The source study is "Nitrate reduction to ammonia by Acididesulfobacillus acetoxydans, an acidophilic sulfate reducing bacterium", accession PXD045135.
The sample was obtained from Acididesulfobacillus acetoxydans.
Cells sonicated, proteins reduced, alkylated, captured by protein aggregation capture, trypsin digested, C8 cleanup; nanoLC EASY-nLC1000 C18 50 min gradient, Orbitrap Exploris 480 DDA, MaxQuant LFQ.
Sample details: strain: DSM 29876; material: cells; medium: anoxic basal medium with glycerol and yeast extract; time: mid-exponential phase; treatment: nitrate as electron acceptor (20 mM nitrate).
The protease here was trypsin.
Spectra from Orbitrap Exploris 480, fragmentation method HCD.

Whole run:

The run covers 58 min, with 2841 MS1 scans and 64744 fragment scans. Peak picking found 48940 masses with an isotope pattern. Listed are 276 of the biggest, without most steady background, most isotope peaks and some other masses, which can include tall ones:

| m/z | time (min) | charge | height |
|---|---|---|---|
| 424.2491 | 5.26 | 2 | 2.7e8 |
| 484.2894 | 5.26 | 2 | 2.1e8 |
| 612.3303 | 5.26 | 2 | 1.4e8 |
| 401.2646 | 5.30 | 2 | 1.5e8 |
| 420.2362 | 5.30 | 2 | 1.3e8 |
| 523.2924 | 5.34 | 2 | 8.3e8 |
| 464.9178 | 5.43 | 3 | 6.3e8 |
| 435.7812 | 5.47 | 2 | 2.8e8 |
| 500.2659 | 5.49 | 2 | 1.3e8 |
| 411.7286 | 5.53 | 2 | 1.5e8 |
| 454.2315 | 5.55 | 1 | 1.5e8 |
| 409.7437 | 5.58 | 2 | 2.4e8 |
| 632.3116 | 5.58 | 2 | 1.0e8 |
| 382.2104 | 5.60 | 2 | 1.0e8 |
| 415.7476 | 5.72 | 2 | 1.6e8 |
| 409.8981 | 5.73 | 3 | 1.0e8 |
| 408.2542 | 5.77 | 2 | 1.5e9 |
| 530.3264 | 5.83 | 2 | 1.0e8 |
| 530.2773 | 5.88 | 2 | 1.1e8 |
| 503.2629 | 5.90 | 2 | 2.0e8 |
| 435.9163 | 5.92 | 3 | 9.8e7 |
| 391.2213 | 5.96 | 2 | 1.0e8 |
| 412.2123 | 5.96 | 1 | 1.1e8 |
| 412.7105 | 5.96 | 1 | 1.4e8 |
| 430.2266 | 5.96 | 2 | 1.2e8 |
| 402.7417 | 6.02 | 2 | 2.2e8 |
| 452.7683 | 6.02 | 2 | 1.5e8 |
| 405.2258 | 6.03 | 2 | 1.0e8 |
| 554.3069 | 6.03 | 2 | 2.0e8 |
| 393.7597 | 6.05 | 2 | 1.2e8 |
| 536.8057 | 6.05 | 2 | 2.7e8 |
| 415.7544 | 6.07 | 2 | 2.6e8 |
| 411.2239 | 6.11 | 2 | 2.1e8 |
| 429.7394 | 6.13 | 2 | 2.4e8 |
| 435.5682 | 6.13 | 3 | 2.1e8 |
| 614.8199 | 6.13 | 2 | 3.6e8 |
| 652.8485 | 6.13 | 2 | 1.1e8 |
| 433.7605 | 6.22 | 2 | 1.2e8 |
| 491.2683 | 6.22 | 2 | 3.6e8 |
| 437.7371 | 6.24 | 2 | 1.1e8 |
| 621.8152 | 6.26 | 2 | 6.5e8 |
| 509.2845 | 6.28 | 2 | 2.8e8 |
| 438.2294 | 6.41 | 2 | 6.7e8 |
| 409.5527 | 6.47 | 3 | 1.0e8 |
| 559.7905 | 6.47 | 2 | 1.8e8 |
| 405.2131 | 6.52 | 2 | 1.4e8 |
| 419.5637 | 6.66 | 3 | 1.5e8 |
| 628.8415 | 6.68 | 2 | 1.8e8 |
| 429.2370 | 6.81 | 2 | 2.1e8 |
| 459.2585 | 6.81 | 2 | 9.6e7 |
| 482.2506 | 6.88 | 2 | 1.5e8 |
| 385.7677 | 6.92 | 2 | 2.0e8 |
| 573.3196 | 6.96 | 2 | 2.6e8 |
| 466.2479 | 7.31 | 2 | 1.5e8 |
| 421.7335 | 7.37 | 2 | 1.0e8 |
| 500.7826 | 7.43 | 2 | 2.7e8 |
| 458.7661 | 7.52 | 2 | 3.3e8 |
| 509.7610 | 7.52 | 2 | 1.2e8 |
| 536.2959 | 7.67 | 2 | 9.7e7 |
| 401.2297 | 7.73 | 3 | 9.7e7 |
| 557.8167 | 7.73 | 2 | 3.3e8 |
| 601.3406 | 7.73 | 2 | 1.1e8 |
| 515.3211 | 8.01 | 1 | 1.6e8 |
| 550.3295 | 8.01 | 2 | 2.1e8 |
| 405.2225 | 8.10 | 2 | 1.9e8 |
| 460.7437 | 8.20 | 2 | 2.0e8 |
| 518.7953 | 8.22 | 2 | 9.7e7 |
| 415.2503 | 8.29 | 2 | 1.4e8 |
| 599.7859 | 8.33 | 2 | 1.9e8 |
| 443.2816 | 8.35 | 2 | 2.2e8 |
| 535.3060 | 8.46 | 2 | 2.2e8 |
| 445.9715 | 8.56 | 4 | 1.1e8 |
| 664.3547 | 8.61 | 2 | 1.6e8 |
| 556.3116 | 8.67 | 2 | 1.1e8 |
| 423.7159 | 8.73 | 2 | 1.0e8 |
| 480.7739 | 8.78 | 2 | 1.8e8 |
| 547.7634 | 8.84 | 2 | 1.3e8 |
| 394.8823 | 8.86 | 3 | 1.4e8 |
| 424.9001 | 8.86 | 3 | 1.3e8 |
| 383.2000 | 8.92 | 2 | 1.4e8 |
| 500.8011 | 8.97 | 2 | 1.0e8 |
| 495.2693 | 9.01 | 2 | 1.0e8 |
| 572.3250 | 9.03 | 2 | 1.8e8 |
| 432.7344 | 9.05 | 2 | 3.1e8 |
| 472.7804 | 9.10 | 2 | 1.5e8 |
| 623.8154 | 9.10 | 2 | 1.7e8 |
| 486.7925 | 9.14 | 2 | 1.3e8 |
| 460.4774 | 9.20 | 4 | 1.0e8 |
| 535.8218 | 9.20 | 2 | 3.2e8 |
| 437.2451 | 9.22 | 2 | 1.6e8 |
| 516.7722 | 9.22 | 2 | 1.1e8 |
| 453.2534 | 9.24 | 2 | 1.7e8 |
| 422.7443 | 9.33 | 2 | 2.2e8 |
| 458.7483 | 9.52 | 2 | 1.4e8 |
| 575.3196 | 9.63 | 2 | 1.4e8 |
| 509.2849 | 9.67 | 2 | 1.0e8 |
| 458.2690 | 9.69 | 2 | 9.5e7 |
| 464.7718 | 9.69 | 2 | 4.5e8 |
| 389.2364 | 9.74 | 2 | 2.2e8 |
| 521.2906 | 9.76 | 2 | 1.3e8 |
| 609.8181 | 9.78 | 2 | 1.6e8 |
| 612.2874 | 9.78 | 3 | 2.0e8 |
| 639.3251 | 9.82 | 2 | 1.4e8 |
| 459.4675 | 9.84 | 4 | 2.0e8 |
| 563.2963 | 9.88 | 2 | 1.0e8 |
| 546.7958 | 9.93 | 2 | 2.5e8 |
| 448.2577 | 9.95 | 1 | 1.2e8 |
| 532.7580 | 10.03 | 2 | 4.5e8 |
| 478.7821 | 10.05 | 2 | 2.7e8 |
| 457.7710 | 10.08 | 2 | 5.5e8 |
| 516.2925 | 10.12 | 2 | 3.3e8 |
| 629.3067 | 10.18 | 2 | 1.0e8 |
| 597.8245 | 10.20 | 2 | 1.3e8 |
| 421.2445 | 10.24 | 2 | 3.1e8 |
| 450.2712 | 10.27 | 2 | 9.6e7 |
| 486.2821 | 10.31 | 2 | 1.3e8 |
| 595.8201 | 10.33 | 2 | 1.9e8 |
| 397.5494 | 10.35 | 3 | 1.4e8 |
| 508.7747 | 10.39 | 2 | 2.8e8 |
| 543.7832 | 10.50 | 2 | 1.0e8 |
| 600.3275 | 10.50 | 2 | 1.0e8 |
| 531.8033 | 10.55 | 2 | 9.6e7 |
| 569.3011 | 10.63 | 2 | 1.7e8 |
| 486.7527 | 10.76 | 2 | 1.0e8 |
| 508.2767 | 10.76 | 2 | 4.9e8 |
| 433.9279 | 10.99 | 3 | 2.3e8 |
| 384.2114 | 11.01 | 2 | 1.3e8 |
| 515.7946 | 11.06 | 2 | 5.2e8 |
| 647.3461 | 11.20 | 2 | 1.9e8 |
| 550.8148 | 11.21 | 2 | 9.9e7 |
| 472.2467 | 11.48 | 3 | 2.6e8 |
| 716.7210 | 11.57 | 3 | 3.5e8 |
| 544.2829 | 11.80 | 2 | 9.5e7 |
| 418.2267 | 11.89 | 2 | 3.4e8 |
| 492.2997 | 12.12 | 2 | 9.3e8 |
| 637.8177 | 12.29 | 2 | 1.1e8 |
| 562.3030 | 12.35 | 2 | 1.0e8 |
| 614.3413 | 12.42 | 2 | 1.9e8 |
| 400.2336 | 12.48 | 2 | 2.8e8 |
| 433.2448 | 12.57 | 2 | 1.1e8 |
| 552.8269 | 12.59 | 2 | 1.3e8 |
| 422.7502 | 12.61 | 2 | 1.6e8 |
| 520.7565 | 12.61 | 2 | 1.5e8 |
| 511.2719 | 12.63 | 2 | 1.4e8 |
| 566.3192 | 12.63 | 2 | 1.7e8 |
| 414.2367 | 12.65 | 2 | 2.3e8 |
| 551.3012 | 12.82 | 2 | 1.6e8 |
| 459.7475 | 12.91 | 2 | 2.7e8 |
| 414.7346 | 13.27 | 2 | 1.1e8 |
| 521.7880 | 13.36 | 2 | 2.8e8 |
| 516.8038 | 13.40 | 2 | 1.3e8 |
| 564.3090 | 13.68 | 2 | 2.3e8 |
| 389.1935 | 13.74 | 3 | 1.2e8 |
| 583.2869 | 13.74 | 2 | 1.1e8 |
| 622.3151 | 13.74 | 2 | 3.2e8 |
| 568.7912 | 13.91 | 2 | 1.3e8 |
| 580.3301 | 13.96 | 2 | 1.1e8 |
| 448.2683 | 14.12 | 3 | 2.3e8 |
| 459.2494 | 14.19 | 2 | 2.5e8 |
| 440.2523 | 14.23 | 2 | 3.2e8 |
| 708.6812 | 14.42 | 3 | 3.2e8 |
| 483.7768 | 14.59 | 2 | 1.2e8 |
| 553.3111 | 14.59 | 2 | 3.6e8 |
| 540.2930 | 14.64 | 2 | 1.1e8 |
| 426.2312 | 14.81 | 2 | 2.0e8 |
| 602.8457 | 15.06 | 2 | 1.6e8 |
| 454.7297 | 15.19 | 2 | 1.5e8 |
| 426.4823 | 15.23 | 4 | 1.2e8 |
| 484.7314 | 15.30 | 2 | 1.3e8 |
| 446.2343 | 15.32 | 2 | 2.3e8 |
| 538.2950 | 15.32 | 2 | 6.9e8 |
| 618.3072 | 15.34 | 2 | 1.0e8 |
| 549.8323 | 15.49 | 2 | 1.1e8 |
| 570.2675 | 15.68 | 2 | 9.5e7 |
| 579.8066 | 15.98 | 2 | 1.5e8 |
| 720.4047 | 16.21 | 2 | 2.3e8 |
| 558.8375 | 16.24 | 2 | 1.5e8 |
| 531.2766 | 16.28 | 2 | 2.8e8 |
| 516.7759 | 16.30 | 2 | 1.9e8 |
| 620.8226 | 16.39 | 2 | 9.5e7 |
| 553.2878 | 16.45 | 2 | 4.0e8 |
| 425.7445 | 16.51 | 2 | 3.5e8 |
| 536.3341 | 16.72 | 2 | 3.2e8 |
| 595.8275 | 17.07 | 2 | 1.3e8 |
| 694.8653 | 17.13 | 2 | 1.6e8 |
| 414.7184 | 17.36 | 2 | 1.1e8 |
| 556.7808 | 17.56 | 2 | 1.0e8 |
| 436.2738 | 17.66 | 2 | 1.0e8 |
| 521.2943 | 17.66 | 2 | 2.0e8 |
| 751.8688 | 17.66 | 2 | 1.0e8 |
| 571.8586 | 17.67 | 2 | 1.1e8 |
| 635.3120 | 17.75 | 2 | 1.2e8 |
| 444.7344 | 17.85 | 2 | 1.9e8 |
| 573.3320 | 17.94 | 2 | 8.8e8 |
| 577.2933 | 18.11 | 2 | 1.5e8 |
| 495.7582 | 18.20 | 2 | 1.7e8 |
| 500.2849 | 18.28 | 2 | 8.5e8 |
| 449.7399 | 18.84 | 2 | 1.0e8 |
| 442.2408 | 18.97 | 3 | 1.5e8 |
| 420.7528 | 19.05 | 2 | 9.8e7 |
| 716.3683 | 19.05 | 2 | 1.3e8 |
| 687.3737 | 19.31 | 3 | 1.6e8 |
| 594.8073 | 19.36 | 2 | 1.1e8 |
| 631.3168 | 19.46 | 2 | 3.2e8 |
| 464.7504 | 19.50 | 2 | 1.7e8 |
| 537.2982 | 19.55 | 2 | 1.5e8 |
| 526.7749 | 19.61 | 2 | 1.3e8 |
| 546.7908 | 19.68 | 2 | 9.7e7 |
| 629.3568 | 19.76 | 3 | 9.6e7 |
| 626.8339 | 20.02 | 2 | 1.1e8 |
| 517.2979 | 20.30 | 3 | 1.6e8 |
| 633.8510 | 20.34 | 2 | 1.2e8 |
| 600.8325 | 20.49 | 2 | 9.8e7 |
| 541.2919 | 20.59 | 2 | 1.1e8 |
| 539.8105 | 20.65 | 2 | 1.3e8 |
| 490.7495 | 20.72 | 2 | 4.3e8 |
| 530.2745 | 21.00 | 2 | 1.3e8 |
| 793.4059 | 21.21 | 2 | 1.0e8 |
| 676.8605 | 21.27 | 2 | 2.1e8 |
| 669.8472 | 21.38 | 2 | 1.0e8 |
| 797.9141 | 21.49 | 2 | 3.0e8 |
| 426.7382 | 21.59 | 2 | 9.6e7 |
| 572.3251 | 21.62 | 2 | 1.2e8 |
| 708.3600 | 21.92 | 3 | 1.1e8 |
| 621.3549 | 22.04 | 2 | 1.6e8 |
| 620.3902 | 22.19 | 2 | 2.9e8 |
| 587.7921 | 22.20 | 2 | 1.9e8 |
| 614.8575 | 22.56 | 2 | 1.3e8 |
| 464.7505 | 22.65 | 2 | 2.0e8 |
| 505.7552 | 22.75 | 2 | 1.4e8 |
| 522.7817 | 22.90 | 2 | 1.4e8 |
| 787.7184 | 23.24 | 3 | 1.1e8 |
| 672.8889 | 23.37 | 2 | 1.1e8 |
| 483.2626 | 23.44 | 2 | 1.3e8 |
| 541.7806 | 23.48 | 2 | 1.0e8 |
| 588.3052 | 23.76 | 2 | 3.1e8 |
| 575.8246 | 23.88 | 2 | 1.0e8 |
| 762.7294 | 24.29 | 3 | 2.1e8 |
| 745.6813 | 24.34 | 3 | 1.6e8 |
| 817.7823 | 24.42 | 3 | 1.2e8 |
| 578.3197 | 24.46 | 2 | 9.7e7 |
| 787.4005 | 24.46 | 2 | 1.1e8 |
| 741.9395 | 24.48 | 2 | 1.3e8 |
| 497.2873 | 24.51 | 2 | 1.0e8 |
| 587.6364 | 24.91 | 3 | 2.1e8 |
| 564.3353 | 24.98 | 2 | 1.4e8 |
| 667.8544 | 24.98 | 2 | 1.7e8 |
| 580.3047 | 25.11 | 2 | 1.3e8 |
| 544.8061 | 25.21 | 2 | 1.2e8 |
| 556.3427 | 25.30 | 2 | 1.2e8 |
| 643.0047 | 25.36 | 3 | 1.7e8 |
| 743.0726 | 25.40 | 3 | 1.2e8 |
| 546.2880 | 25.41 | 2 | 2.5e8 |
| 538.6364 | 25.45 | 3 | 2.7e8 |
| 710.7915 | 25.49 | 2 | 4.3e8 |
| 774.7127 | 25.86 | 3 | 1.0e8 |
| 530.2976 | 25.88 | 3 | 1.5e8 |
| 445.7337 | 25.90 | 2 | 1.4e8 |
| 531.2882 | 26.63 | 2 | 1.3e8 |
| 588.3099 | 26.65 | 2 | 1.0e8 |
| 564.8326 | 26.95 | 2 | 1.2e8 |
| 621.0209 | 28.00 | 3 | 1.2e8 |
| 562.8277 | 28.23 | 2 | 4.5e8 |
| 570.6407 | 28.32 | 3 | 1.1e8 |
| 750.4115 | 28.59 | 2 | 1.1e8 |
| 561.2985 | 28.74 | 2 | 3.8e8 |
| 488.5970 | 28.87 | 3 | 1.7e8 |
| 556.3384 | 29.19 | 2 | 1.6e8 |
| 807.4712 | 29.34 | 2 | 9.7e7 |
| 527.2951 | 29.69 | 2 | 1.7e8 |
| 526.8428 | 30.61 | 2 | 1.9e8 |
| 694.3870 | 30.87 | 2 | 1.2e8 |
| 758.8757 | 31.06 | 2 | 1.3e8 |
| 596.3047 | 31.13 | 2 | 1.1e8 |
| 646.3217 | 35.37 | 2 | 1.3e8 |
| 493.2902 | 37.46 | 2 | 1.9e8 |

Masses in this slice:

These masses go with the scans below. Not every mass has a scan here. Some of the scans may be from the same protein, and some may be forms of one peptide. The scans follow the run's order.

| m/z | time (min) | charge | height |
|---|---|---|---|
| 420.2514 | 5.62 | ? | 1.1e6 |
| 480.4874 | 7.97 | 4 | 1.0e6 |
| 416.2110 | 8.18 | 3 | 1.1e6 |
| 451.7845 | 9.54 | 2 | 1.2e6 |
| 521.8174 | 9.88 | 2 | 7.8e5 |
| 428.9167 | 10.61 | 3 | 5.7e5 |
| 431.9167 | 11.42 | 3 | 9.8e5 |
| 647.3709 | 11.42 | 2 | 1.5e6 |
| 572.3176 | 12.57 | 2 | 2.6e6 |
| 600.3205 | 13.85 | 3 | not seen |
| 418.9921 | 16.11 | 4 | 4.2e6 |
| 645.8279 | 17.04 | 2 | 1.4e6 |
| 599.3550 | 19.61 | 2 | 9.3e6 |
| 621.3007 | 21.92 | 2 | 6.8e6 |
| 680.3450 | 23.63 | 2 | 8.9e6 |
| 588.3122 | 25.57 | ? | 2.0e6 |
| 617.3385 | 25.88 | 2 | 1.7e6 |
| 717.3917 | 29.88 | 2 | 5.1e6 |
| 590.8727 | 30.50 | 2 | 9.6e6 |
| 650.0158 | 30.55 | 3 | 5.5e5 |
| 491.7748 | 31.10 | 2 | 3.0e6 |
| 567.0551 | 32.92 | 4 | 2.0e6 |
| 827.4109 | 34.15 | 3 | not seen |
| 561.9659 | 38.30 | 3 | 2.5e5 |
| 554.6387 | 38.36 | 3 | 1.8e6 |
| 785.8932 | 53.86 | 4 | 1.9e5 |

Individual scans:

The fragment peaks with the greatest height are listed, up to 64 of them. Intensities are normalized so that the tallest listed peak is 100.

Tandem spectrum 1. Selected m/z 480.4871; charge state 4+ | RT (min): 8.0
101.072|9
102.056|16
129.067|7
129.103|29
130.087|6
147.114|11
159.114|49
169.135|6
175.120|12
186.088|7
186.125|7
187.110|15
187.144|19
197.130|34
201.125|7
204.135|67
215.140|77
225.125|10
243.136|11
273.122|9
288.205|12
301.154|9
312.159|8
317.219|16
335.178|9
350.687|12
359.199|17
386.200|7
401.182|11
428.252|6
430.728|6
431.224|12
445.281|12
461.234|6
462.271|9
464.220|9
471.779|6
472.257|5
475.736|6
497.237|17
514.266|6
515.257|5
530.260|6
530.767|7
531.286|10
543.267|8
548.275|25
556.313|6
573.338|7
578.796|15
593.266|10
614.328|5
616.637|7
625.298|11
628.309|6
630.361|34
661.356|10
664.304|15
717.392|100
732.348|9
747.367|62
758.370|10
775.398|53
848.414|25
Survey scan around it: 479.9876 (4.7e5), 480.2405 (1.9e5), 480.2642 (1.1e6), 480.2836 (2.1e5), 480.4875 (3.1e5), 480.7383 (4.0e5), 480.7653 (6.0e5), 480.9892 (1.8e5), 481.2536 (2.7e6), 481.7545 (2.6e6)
Rank 1: AGEETGKRTEPVAEEMGK
ID confidence: confident, 99%
Fragment ions: {"101.072": "a2", "102.056": "imm E", "129.067": "b2", "129.103": "y1-H2O", "130.087": "y1-NH3", "147.114": "y1", "186.125": "y2-H2O", "187.110": "y2-NH3", "204.135": "y2", "335.178": "y3", "386.200": "b11+++", "464.220": "y4", "530.260": "b10++", "530.767": "b10++ isotope", "578.796": "b11++", "593.266": "y5", "616.637": "y17+++", "664.304": "y6"}
Looks chimeric with: ELSGQQIGK (2+, m/z 480.26): b2 243.136, y3 317.219, y4 445.281, y5 573.338, y6 630.361, y7 717.392

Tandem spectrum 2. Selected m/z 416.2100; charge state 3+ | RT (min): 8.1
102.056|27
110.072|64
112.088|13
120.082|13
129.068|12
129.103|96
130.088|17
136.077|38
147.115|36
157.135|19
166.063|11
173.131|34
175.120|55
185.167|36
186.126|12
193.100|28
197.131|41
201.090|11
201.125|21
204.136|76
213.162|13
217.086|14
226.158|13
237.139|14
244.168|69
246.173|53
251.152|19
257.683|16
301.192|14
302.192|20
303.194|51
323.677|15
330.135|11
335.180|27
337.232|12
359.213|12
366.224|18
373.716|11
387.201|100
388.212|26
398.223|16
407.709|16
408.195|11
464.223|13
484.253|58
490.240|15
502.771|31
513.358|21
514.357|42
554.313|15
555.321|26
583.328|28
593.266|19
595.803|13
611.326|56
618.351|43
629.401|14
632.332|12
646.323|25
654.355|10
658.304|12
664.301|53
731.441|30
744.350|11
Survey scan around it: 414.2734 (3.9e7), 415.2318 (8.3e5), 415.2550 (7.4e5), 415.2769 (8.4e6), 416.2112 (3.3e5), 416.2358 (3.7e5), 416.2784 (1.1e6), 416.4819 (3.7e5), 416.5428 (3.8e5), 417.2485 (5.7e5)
Relative to scan 1, this peptide measures about 672.31 Da lighter. Shared peaks include scan 1's y1, y2, y3, y4, y5 and y6.
Rank 1: RTEPVAEEMGK
ID confidence: confident, 99%
Fragment ions: {"102.056": "imm E", "112.088": "imm R-NH3", "129.103": "y1-H2O", "130.088": "y1-NH3", "147.115": "y1", "186.126": "y2-H2O", "204.136": "y2", "330.135": "int AEE", "335.180": "y3", "359.213": "a3", "387.201": "b3", "464.223": "y4", "484.253": "b4", "583.328": "b5", "593.266": "y5", "654.355": "b6", "664.301": "y6"}

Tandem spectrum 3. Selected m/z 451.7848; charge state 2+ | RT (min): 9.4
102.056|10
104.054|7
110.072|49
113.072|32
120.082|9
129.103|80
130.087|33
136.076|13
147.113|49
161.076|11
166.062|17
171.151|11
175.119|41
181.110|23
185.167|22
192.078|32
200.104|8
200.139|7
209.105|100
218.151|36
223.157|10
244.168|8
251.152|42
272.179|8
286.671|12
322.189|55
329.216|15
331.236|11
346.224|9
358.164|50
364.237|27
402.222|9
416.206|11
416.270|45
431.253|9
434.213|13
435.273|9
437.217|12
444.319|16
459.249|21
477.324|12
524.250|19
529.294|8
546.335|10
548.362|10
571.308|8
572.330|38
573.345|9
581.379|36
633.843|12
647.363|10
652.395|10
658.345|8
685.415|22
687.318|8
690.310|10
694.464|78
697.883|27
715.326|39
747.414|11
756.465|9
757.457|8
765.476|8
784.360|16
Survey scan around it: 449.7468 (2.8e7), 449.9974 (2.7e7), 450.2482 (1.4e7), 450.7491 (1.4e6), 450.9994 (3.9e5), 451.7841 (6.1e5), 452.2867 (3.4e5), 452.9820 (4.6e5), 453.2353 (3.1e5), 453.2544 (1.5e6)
Rank 1: AHIHLLAK
ID confidence: confident, 99%
Fragment ions: {"110.072": "imm H", "129.103": "y1-H2O", "130.087": "y1-NH3", "147.113": "y1", "181.110": "a2", "200.139": "y2-H2O", "209.105": "b2", "218.151": "y2", "223.157": "int HI-CO", "251.152": "int HI", "286.671": "b5++", "322.189": "b3", "331.236": "y3", "364.237": "int IHL", "416.270": "y7++", "431.253": "a4", "435.273": "int HLLA", "444.319": "y4", "459.249": "b4", "572.330": "b5", "581.379": "y5", "685.415": "b6", "694.464": "y6", "756.465": "b7"}

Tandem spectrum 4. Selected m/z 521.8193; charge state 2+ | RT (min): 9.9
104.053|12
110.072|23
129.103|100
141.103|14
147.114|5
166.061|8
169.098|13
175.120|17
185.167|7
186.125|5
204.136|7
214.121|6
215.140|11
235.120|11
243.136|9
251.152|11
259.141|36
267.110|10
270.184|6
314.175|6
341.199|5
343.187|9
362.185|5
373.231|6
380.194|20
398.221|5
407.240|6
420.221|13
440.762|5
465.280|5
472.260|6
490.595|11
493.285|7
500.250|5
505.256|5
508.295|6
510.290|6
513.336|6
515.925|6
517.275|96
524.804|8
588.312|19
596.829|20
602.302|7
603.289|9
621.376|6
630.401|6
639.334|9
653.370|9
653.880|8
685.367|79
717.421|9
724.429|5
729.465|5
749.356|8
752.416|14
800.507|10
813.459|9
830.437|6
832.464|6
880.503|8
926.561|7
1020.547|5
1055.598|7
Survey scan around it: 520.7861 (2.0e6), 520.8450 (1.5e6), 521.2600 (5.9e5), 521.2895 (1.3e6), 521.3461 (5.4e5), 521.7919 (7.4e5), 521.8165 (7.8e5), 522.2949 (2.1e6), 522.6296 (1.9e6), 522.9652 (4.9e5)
Rank 1: LEAVKNALGK
ID confidence: fairly confident, 90%
Fragment ions: {"129.103": "y1-H2O", "147.114": "y1", "186.125": "y2-H2O", "204.136": "y2", "215.140": "a2", "243.136": "b2", "314.175": "b3", "465.280": "y9++", "630.401": "y6", "729.465": "y7", "800.507": "y8"}
Looks chimeric with: MKLHELKPAPGSTR (3+, m/z 522.29): y1 175.120, b3 373.231, b4 510.290, y5 517.275, y6 588.312, b5 639.334, y7 685.367, b6 752.416, y10 1055.598

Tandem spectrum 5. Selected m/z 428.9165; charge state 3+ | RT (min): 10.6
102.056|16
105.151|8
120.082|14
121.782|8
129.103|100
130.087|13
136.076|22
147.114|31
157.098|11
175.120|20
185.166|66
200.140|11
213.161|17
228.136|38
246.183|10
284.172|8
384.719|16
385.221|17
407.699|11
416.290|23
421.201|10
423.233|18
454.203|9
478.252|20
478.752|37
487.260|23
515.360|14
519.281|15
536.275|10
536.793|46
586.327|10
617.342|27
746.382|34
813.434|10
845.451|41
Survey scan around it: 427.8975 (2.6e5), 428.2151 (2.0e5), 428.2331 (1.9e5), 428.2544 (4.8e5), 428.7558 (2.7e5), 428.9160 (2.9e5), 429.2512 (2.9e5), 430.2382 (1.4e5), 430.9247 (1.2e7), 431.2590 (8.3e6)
Rank 1: LVVQVEGAKGER
ID confidence: confident, 99%
Fragment ions: {"102.056": "imm E", "175.120": "y1", "185.166": "a2", "200.140": "int AK", "213.161": "b2", "228.136": "int VQ", "423.233": "y8++", "478.252": "y9-H2O++", "487.260": "y9++", "536.793": "y10++", "586.327": "y11++", "617.342": "y6", "746.382": "y7", "845.451": "y8"}

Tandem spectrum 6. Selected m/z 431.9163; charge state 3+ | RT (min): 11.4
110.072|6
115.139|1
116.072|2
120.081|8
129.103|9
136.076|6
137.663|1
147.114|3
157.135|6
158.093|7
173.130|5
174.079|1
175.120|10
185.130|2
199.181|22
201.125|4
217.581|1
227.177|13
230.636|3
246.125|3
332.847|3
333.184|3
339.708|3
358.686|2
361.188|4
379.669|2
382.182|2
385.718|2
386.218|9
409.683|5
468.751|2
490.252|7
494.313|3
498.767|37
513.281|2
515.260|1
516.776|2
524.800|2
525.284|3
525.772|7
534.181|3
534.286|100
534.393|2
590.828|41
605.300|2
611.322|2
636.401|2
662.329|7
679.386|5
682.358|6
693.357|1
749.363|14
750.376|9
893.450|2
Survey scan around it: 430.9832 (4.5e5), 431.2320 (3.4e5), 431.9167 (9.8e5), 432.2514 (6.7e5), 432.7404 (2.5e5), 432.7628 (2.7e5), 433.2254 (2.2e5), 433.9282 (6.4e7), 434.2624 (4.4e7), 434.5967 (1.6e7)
Rank 1: LLAPERVEPNR
ID confidence: confident, 99%
Fragment ions: {"157.135": "int LA-CO", "158.093": "y1-NH3", "175.120": "y1", "185.130": "int LA", "199.181": "a2", "227.177": "b2", "332.847": "y8+++", "333.184": "y8+++ isotope", "385.718": "y6++", "386.218": "y3", "490.252": "y8-NH3++", "498.767": "y8++", "515.260": "y4", "525.284": "y9-H2O++", "525.772": "y9-NH3++", "534.286": "y9++", "590.828": "y10++", "611.322": "int PERVE"}

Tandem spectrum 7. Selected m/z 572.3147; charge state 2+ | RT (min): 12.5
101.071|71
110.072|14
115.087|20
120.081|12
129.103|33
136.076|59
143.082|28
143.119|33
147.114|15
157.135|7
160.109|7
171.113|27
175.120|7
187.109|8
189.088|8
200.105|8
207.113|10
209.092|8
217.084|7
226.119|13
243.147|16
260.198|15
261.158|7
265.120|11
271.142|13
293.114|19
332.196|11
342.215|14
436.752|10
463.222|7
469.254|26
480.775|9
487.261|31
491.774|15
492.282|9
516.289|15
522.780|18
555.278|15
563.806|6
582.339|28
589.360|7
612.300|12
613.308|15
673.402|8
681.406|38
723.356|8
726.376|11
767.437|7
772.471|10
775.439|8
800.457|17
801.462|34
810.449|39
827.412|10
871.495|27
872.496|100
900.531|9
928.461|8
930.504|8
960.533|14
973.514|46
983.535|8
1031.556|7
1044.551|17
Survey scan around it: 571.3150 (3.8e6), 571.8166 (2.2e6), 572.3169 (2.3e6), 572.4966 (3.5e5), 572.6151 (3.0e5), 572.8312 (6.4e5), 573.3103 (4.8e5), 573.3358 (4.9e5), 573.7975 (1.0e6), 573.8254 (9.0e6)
Rank 1: VAYEVLHAGGK
ID confidence: confident, 99%
Fragment ions: {"110.072": "imm H", "129.103": "y1-H2O", "136.076": "imm Y", "143.119": "a2", "147.114": "y1", "171.113": "b2", "187.109": "y2-NH3", "243.147": "y3-H2O", "261.158": "y3", "332.196": "y4", "463.222": "b4", "469.254": "y5", "487.261": "y9++", "522.780": "y10++", "563.806": "precursor-NH3++", "582.339": "y6", "681.406": "y7", "810.449": "y8", "973.514": "y9", "1044.551": "y10"}

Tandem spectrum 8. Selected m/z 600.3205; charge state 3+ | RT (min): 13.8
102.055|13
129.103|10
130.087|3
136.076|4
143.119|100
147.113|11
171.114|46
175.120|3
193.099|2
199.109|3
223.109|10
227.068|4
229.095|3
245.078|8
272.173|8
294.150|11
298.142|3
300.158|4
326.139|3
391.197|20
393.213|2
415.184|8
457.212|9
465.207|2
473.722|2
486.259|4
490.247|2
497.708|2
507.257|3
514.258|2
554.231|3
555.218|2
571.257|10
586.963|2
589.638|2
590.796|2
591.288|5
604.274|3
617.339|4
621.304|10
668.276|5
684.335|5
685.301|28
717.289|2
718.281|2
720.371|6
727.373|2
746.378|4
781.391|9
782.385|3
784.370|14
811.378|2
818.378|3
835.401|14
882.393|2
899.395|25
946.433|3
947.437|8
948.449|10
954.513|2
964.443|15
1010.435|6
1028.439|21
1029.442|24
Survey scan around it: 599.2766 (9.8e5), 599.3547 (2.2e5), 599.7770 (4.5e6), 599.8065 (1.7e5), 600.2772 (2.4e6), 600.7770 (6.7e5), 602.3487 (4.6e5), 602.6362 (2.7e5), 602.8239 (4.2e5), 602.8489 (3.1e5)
Against scan 5, the neutral mass is about 514.21 Da heavier. The peaks in common include that scan's y1, y6 and y7. Shifted by that mass: scan 5's b2 to 727.373 (b6 here).
Rank 1: ENDRLVVQVEGAKGER
ID confidence: fairly confident, 90%
Fragment ions: {"102.055": "a1", "175.120": "y1", "227.068": "b2-NH3", "617.339": "y6", "727.373": "b6", "746.378": "y7", "954.513": "b8"}

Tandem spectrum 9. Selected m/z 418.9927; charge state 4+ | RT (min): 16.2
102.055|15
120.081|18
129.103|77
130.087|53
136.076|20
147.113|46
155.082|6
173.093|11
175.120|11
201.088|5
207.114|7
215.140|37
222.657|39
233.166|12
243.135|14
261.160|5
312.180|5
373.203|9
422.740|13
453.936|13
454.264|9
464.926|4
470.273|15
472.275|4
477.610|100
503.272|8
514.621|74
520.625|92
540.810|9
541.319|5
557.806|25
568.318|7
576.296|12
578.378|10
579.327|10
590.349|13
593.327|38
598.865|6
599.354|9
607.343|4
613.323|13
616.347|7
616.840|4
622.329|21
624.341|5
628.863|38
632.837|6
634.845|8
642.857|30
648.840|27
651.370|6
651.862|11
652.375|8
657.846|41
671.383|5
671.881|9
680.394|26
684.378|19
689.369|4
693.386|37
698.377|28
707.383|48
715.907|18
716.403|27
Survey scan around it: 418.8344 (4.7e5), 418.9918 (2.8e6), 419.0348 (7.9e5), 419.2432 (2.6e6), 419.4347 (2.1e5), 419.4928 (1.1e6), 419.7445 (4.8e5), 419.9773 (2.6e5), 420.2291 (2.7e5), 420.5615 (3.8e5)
Rank 1: IEAYVRPERLEAVK
ID confidence: confident, 99%
Fragment ions: {"102.055": "imm E", "129.103": "y1-H2O", "130.087": "y1-NH3", "136.076": "imm Y", "147.113": "y1", "173.093": "int EA-CO", "201.088": "int EA", "215.140": "a2", "243.135": "b2", "453.936": "y11+++", "470.273": "int RLEA", "477.610": "y12+++", "520.625": "y13+++", "540.810": "y9-NH3++", "557.806": "b9++", "590.349": "y10-NH3++", "598.865": "y10++", "671.383": "y11-H2O++", "671.881": "y11-NH3++", "680.394": "y11++", "715.907": "y12++", "716.403": "y12++ isotope"}

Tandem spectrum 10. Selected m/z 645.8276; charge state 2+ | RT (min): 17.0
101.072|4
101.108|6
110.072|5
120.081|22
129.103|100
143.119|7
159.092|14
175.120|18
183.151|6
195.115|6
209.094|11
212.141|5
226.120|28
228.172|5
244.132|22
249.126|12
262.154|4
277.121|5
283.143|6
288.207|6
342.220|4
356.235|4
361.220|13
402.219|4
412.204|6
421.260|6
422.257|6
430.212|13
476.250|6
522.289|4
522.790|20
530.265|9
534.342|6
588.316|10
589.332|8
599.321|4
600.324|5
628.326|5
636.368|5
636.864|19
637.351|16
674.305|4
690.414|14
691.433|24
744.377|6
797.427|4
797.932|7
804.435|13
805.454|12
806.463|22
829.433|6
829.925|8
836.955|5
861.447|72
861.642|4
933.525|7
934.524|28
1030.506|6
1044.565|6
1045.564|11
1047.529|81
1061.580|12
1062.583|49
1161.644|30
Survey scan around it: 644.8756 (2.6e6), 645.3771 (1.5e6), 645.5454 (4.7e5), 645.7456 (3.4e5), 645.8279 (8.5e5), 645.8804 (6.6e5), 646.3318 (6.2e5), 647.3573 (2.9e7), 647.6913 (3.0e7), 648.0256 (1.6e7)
Rank 1: DKWGNTLDVSR
ID confidence: confident, 99%
Fragment ions: {"101.108": "imm K", "159.092": "imm W", "175.120": "y1", "226.120": "b2-H2O", "244.132": "b2", "262.154": "y2", "361.220": "y3", "402.219": "a3", "412.204": "b3-H2O", "430.212": "b3", "476.250": "y4", "588.316": "y10++", "589.332": "y5", "804.435": "y7", "861.447": "y8", "1030.506": "y9-NH3", "1047.529": "y9"}
Looks chimeric with: KVQQDGVIFVR (2+, m/z 644.88): b2 228.172, b3 356.235, y3 421.260, y4 534.342, b5 599.321, y8 933.525, y9 1061.580

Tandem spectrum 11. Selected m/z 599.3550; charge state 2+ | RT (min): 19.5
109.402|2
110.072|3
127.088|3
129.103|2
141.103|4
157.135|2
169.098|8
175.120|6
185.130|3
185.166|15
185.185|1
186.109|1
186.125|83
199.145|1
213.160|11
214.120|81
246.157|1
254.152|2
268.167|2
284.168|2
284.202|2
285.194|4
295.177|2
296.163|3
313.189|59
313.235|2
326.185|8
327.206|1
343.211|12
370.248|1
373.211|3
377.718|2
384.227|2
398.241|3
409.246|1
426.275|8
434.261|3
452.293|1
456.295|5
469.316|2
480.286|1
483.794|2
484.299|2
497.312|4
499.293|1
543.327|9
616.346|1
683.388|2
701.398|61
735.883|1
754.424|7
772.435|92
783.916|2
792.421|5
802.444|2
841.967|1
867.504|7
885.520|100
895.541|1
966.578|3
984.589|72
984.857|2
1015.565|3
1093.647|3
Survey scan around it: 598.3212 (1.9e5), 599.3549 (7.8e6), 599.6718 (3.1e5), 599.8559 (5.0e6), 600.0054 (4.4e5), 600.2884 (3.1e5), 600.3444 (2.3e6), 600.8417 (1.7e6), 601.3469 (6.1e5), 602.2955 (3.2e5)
Rank 1: NVVLATGSLPAR
ID confidence: confident, 99%
Fragment ions: {"141.103": "int PA-CO", "169.098": "int PA", "175.120": "y1", "185.166": "int VL-CO", "186.125": "a2", "199.145": "int VV", "213.160": "int VL", "214.120": "b2", "246.157": "y2", "285.194": "a3", "295.177": "b3-H2O", "296.163": "b3-NH3", "313.189": "b3", "326.185": "y3-NH3", "343.211": "y3", "377.718": "y8-H2O++", "409.246": "b4-NH3", "426.275": "b4", "434.261": "y9-H2O++", "456.295": "y4", "469.316": "a5", "480.286": "b5-NH3", "483.794": "y10-H2O++", "484.299": "y10-H2O++ isotope", "497.312": "b5", "543.327": "y5", "683.388": "y7-H2O", "701.398": "y7", "754.424": "y8-H2O", "772.435": "y8", "867.504": "y9-H2O", "885.520": "y9", "966.578": "y10-H2O", "984.589": "y10"}
Looks chimeric with: AIGGVSVSGPSIR (2+, m/z 600.34): b2 185.130, b5 398.241, y6 616.346, y8 802.444, y11 1015.565

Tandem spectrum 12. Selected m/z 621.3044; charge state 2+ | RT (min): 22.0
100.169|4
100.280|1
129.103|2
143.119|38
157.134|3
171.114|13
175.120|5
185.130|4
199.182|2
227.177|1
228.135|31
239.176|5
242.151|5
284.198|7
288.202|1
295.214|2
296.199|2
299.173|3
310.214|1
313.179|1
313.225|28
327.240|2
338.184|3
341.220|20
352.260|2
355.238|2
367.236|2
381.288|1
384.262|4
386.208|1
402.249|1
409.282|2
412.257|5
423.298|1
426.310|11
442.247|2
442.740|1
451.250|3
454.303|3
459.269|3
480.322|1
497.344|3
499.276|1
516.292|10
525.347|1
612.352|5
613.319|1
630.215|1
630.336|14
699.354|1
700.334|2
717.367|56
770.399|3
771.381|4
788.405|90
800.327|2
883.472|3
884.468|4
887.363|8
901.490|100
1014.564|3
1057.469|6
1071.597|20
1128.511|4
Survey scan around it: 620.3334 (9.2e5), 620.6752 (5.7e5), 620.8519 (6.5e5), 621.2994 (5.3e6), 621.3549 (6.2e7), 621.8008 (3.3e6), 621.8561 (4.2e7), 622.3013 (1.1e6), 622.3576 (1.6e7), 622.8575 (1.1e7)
Rank 1: IAGLSSEMDYR
ID confidence: fairly confident, 90%
Fragment ions: {"157.134": "a2", "175.120": "y1", "185.130": "b2", "242.151": "b3", "327.240": "a4", "338.184": "y2", "355.238": "b4", "771.381": "b8-H2O", "800.327": "y6", "887.363": "y7", "1057.469": "y9", "1128.511": "y10"}
Looks chimeric with: GIGILASNGGNIR (2+, m/z 621.36): b2 171.114, b3 228.135, y2 288.202, b4 341.220, y3 402.249, b5 454.303, y4 459.269, y5 516.292, b6 525.347, y6 630.336, y7 717.367, y8 788.405, y9 901.490, y11 1071.597

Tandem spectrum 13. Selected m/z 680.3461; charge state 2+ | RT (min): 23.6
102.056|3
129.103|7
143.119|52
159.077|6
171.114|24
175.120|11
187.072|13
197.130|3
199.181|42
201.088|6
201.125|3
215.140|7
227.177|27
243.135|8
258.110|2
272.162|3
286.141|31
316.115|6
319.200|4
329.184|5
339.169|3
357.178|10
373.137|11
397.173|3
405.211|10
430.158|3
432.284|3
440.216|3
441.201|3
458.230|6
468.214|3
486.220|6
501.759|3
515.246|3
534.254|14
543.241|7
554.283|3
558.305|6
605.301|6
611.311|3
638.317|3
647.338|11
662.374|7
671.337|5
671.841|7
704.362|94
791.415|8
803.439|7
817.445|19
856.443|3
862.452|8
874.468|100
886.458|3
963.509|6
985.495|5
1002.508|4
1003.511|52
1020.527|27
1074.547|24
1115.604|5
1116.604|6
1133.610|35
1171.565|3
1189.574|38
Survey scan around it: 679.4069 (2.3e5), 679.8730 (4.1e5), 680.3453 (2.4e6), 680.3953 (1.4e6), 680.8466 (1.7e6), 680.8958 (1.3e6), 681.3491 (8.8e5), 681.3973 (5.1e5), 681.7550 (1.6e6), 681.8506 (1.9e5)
Rank 1: GIDAEGLGLETER
ID confidence: confident, 99%
Fragment ions: {"102.056": "imm E", "143.119": "a2", "159.077": "int DA-CO", "171.114": "b2", "175.120": "y1", "187.072": "int DA", "201.088": "int AE", "215.140": "int LE-CO", "243.135": "int LE", "258.110": "int AEG", "286.141": "b3", "316.115": "int DAE", "329.184": "a4", "339.169": "b4-H2O", "357.178": "b4", "373.137": "int DAEG", "405.211": "y3", "458.230": "a5", "468.214": "b5-H2O", "486.220": "b5", "515.246": "a6", "534.254": "y4", "543.241": "b6", "638.317": "b7-H2O", "647.338": "y5", "671.337": "precursor-H2O++", "671.841": "precursor-H2O++ isotope", "704.362": "y6", "817.445": "y7", "874.468": "y8", "985.495": "y9-H2O", "1003.511": "y9", "1074.547": "y10", "1171.565": "y11-H2O", "1189.574": "y11"}
Looks chimeric with: IILGTAETEIATK (2+, m/z 680.40): b2 227.177, y3 319.200, y4 432.284, y6 662.374, y7 791.415, y8 862.452, y9 963.509, y10 1020.527, y11 1133.610

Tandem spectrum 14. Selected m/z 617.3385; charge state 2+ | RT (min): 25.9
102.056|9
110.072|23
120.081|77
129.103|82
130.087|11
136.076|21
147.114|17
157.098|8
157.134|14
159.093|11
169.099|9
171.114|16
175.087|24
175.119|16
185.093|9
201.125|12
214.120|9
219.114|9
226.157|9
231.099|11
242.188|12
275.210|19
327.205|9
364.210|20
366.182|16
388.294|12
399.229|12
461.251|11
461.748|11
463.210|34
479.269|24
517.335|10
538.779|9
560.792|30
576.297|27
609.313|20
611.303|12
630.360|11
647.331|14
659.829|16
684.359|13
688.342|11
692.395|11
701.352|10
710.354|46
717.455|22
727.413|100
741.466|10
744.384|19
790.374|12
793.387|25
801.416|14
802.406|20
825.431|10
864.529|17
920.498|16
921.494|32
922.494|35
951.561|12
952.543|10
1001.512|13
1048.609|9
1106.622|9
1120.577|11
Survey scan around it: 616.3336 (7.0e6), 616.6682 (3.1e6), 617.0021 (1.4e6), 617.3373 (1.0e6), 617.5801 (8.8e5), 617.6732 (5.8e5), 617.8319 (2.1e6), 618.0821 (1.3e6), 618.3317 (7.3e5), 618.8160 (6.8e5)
Rank 1: IFT(-18.01)YPVADAVR
ID confidence: doubtful, 35%
Runners-up: something unlisted (leaning, 65%)
Fragment ions: {"120.081": "imm F", "136.076": "imm Y", "175.119": "y1", "364.210": "y7++", "560.792": "y10++", "630.360": "y6", "727.413": "y7", "1120.577": "y10"}

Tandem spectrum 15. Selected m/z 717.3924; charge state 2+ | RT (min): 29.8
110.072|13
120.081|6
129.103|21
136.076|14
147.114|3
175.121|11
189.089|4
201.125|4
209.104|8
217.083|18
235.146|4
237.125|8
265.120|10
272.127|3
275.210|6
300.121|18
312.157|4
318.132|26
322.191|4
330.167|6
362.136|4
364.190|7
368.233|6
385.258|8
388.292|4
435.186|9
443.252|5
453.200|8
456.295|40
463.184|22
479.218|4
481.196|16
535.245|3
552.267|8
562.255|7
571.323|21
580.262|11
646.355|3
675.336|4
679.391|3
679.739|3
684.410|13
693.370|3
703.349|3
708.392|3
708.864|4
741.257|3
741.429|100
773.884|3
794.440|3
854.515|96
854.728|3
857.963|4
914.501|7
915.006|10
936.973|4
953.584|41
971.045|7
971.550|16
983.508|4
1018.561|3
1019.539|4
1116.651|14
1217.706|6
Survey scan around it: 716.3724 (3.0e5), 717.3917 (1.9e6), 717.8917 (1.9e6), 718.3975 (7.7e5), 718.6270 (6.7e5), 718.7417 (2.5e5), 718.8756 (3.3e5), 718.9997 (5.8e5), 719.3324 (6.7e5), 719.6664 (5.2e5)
Rank 1: TDTYVLGIDAPLR
ID confidence: confident, 99%
Fragment ions: {"136.076": "imm Y", "175.121": "y1", "189.089": "a2", "217.083": "b2", "237.125": "int TY-CO", "265.120": "int TY", "300.121": "b3-H2O", "318.132": "b3", "364.190": "int TYV", "368.233": "y3-NH3", "385.258": "y3", "453.200": "a4", "456.295": "y4", "463.184": "b4-H2O", "479.218": "int DTYV", "481.196": "b4", "552.267": "a5", "562.255": "b5-H2O", "571.323": "y5", "580.262": "b5", "675.336": "b6-H2O", "684.410": "y6", "741.429": "y7", "854.515": "y8", "953.584": "y9", "1116.651": "y10", "1217.706": "y11"}

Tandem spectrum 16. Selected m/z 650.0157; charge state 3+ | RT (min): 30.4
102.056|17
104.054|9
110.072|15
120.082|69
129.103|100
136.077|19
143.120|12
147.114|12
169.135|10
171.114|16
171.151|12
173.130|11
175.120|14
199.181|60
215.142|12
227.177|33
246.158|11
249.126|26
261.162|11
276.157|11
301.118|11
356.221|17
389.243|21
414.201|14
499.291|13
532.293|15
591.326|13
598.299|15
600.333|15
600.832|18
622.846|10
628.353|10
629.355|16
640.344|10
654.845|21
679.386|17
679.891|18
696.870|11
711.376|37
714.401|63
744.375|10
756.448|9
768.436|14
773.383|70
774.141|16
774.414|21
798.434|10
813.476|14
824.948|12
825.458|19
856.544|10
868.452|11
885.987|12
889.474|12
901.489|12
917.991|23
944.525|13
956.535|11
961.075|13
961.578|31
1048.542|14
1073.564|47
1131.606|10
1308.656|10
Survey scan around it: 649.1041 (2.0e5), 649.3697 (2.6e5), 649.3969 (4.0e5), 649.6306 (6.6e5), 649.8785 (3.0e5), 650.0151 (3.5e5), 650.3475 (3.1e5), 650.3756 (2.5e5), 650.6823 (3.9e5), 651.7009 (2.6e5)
Rank 1: LGENILLM(+15.99)FKPETAEAR
ID confidence: confident, 99%
Fragment ions: {"102.056": "imm E", "104.054": "imm M", "120.082": "imm F", "143.120": "a2", "171.114": "b2", "175.120": "y1", "246.158": "y2", "301.118": "int GEN", "414.201": "b4", "598.299": "y10++", "628.353": "b11-NH3++", "654.845": "y11++", "679.386": "y12-CH4SO++", "679.891": "y12-CH4SO++ isotope", "711.376": "y12++", "773.383": "y7", "824.948": "y14++", "889.474": "y15++", "901.489": "y8", "917.991": "y16++", "1048.542": "y9", "1308.656": "y11"}
Looks chimeric with: LIEMVPELVEK (2+, m/z 650.37): y1 147.114, b2 227.177, y2 276.157, b3 356.221, y7 813.476, y8 944.525, y9 1073.564

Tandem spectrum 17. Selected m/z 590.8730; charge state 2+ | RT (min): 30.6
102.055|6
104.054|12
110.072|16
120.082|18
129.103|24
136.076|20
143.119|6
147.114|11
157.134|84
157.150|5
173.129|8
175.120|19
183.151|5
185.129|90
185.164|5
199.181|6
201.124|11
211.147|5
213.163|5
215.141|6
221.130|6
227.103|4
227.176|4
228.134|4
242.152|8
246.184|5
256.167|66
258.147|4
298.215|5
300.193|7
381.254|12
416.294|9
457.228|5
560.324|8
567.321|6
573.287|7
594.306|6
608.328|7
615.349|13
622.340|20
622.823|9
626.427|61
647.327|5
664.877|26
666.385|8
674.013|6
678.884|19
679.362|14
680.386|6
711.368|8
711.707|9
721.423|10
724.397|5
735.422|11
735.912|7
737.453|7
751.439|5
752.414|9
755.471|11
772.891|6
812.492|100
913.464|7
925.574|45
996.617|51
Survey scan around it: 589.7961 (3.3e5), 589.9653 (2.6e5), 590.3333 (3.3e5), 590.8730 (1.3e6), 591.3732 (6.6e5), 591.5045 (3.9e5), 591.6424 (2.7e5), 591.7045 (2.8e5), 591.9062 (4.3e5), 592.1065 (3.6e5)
Rank 1: ALALGEPLGLVK
ID confidence: confident, 99%
Fragment ions: {"102.055": "imm E", "129.103": "y1-H2O", "147.114": "y1", "157.134": "a2", "183.151": "int PL-CO", "185.129": "b2", "185.164": "int LV-CO", "211.147": "int PL", "213.163": "int LV", "227.103": "int EP", "242.152": "int ALG", "246.184": "y2", "256.167": "b3", "298.215": "int LAL", "381.254": "int PLGL", "416.294": "y4", "626.427": "y6", "737.453": "y7-H2O", "755.471": "y7", "812.492": "y8", "925.574": "y9", "996.617": "y10"}

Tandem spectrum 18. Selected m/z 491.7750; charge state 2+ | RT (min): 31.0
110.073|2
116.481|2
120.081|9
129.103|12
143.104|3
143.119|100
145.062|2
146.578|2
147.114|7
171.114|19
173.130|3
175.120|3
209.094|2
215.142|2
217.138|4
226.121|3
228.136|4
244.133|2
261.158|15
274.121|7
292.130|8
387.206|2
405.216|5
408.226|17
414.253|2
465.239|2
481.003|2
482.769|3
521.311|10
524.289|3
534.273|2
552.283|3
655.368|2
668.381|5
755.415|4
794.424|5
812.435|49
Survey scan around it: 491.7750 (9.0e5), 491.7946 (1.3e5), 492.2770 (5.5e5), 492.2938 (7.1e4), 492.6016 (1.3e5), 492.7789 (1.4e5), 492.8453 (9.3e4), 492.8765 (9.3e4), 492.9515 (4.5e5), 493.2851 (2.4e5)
Rank 1: GIGSFLFNK
ID confidence: confident, 99%
Fragment ions: {"120.081": "imm F", "129.103": "y1-H2O", "143.119": "a2", "145.062": "int GS", "147.114": "y1", "171.114": "b2", "228.136": "b3", "244.133": "y2-NH3", "261.158": "y2", "274.121": "int GSF-H2O", "292.130": "int GSF", "405.216": "int IGSF", "408.226": "y3", "482.769": "precursor-H2O++", "521.311": "y4", "668.381": "y5", "755.415": "y6", "794.424": "y7-H2O", "812.435": "y7"}

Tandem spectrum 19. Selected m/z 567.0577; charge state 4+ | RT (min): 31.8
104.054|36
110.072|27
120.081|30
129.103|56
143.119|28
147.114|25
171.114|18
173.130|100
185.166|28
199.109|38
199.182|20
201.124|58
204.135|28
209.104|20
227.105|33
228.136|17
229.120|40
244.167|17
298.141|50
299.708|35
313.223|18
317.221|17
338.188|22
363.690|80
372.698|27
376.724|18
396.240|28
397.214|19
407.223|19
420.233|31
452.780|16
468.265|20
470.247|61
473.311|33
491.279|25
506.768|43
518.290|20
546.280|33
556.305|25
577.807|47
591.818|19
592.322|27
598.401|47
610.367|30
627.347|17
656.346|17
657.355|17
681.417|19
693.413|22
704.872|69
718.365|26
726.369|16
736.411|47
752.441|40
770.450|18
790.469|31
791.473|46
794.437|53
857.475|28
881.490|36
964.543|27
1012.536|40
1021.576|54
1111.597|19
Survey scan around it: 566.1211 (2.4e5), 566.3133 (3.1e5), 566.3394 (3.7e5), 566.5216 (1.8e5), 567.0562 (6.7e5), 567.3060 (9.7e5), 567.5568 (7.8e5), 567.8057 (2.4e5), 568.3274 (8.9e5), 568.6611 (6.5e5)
Rank 1: TVHAHPTLPEAVMEAAHGVLGK
ID confidence: confident, 99%
Fragment ions: {"104.054": "imm M", "110.072": "imm H", "129.103": "y1-H2O", "143.119": "int AV-CO", "147.114": "y1", "171.114": "int AV", "173.130": "a2", "199.109": "int PT", "201.124": "b2", "204.135": "y2", "209.104": "int HA", "227.105": "int PE", "298.141": "int PEA", "317.221": "y3", "338.188": "b3", "363.690": "b7-H2O++", "372.698": "b7++", "376.724": "y8++", "420.233": "b8-H2O++", "470.247": "y14+++", "473.311": "y5", "506.768": "y10++", "518.290": "a5", "546.280": "b5", "556.305": "y11++", "577.807": "b11++", "591.818": "y12++", "592.322": "y12++ isotope", "610.367": "y6", "627.347": "b12++", "656.346": "y13++", "681.417": "y7", "704.872": "y14++", "726.369": "b7-H2O", "752.441": "y8", "857.475": "b8", "881.490": "y9", "1012.536": "y10", "1111.597": "y11"}

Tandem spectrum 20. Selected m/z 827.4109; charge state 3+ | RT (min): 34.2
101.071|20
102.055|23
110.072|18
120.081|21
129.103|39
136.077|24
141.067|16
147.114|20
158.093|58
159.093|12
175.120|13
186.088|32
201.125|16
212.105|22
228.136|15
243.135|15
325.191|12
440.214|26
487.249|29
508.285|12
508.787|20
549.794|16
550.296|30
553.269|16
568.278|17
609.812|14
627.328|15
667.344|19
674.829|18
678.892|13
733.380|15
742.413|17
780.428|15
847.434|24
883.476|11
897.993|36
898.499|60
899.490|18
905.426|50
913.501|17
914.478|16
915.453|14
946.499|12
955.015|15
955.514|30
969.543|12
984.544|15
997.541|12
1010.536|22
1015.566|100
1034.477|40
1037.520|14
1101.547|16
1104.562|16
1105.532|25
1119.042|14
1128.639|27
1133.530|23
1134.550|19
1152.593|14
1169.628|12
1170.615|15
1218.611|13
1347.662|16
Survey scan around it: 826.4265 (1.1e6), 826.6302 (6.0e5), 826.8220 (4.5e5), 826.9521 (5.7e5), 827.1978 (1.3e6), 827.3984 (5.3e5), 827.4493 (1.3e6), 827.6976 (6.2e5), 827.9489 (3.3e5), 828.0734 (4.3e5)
Rank 1: GWGAFREPGFLEVEGDTDQLEK
ID confidence: fairly confident, 90%
Fragment ions: {"101.071": "imm Q", "102.055": "imm E", "120.081": "imm F", "129.103": "y1-H2O", "147.114": "y1", "159.093": "imm W", "553.269": "b10++", "609.812": "b11++", "733.380": "y6", "905.426": "y8", "1034.477": "y9", "1105.532": "b10", "1119.042": "y20++", "1133.530": "y10", "1218.611": "b11", "1347.662": "b12"}
Looks chimeric with: NATVDKLLNEAVQNPNLDQVIPTYHKIEK (4+, m/z 826.95): b2 186.088, b7 742.413, b9 969.543, y8 1015.566, b11 1169.628

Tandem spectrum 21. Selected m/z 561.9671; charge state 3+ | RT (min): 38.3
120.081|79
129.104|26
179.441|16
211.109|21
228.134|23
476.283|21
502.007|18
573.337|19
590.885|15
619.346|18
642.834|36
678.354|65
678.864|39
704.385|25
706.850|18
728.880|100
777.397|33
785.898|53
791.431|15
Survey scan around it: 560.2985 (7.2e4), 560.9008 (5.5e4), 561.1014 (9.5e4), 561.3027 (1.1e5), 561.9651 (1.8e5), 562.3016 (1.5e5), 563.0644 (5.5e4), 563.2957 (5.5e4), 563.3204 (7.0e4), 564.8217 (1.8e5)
Rank 1: LNTATMELALQTLSR plus a sodium ion in place of a proton (+21.982 Da), site not determined
ID confidence: tentative, 40%
Runners-up: something unlisted (tentative, 60%)
Fragment ions: {"211.109": "b2-NH3", "228.134": "b2", "476.283": "y4", "642.834": "y11++", "678.354": "y12++", "728.880": "y13++", "785.898": "y14++"}

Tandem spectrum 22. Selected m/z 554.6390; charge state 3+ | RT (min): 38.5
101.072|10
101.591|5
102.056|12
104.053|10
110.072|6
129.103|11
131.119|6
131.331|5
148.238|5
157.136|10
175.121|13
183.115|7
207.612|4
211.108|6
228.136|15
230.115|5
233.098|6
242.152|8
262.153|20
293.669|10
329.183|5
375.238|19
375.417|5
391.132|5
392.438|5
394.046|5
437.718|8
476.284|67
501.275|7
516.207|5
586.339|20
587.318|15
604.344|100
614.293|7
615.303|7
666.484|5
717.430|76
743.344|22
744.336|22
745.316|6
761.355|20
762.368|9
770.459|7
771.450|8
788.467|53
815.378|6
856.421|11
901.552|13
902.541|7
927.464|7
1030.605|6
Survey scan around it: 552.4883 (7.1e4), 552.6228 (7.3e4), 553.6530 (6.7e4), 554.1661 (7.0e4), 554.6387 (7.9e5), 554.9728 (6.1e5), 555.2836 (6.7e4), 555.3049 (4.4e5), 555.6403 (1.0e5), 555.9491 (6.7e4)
Rank 1: LNTATMELALQTLSR
ID confidence: confident, 99%
Fragment ions: {"101.072": "imm Q", "102.056": "imm E", "104.053": "imm M", "175.121": "y1", "211.108": "b2-NH3", "228.136": "b2", "230.115": "int QT", "233.098": "int TM", "242.152": "int LQ", "262.153": "y2", "293.669": "y5-H2O++", "329.183": "b3", "375.238": "y3", "476.284": "y4", "501.275": "b5", "586.339": "y5-H2O", "587.318": "y5-NH3", "604.344": "y5", "614.293": "b6-H2O", "717.430": "y6", "743.344": "b7-H2O", "744.336": "b7-NH3", "761.355": "b7", "770.459": "y7-H2O", "771.450": "y7-NH3", "788.467": "y7", "856.421": "b8-H2O", "901.552": "y8", "927.464": "b9-H2O", "1030.605": "y9"}

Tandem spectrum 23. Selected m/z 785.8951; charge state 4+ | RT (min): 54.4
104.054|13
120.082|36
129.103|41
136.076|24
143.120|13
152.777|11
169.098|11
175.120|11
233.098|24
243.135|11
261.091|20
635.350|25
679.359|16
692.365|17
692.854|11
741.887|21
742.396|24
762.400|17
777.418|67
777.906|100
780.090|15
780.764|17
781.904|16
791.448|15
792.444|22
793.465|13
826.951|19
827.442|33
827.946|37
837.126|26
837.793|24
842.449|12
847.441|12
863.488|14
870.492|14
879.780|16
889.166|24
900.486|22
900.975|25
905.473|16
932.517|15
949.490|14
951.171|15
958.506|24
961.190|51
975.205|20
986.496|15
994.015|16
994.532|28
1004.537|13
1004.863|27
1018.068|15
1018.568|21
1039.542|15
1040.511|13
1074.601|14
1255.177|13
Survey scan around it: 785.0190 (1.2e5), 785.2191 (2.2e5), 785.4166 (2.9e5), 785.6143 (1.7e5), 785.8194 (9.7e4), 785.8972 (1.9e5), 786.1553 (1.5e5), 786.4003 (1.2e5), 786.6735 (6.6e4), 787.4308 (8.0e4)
Rank 1: unknown

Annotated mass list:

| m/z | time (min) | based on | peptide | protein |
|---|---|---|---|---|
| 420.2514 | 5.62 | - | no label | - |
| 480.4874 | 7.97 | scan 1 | AGEETGKRTEPVAEEMGK | Dihydrolipoyl dehydrogenase (A0A8S0Y4F7) |
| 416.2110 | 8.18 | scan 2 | RTEPVAEEMGK | Dihydrolipoyl dehydrogenase (A0A8S0Y4F7) |
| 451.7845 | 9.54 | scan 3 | AHIHLLAK | Phosphate propanoyltransferase (A0A8S0XCS4) |
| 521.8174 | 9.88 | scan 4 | LEAVKNALGK | Nitrogen regulatory protein P-II (A0A8S0W3H4) |
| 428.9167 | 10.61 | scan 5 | LVVQVEGAKGER | Dihydrolipoyl dehydrogenase (A0A8S0Y4F7) |
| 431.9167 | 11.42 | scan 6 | LLAPERVEPNR | Phosphate propanoyltransferase (A0A8S0XCS4) |
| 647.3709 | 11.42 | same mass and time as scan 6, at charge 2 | LLAPERVEPNR | Phosphate propanoyltransferase (A0A8S0XCS4) |
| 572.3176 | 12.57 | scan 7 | VAYEVLHAGGK | DNA topoisomerase (ATP-hydrolyzing) (A0A8S0WH31) |
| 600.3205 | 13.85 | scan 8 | ENDRLVVQVEGAKGER | Dihydrolipoyl dehydrogenase (A0A8S0Y4F7) |
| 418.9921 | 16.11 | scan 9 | IEAYVRPERLEAVK | Nitrogen regulatory protein P-II (A0A8S0W3H4) |
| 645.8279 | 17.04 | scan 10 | DKWGNTLDVSR | Phosphate propanoyltransferase (A0A8S0XCS4) |
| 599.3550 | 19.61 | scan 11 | NVVLATGSLPAR | Dihydrolipoyl dehydrogenase (A0A8S0Y4F7) |
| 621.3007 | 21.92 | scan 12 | IAGLSSEMDYR | Dihydrolipoyl dehydrogenase (A0A8S0Y4F7) |
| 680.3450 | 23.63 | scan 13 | GIDAEGLGLETER | Dihydrolipoyl dehydrogenase (A0A8S0Y4F7) |
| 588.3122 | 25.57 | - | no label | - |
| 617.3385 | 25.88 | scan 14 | IFT(-18.01)YPVADAVR (only a guess) | Nitrogen regulatory protein P-II (A0A8S0W3H4), if the peptide is right |
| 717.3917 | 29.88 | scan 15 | TDTYVLGIDAPLR | Phosphate propanoyltransferase (A0A8S0XCS4) |
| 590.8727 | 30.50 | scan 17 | ALALGEPLGLVK | Dihydrolipoyl dehydrogenase (A0A8S0Y4F7) |
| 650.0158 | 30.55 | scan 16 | LGENILLM(+15.99)FKPETAEAR | Phosphate propanoyltransferase (A0A8S0XCS4) |
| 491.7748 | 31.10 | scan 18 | GIGSFLFNK | Phosphate propanoyltransferase (A0A8S0XCS4) |
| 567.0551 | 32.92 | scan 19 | TVHAHPTLPEAVMEAAHGVLGK | Dihydrolipoyl dehydrogenase (A0A8S0Y4F7) |
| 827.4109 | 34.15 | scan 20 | GWGAFREPGFLEVEGDTDQLEK | Dihydrolipoyl dehydrogenase (A0A8S0Y4F7) |
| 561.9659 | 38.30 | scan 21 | LNTATMELALQTLSR + a sodium ion in place of a proton (+21.982 Da) (site open) (only a guess) | Phosphate propanoyltransferase (A0A8S0XCS4), if the peptide is right |
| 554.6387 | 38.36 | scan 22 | LNTATMELALQTLSR | Phosphate propanoyltransferase (A0A8S0XCS4) |
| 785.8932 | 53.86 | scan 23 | no label | - |

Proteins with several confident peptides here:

- Scans 1, 2, 5, 8, 11, 12, 13, 17, 19 and 20: 10 peptides of Dihydrolipoyl dehydrogenase (DEACI_0206, A0A8S0Y4F7). These scans cover residues 111-132, 167-184, 195-206, 300-315, 334-346, 389-399, 441-452 and 494-515 of its 520 residues.
- Scans 3, 6, 10, 15, 16, 18 and 22: 7 peptides of Phosphate propanoyltransferase (DEACI_0805, A0A8S0XCS4). These scans cover residues 97-109, 140-147, 216-226, 267-277, 319-327 and 380-411 of its 413 residues. Scan 21 may belong here too.
- Scans 4 and 9: 2 peptides of Nitrogen regulatory protein P-II (DEACI_2355, A0A8S0W3H4). These scans cover residues 4-22 of its 112 residues. Scan 14 may belong here too.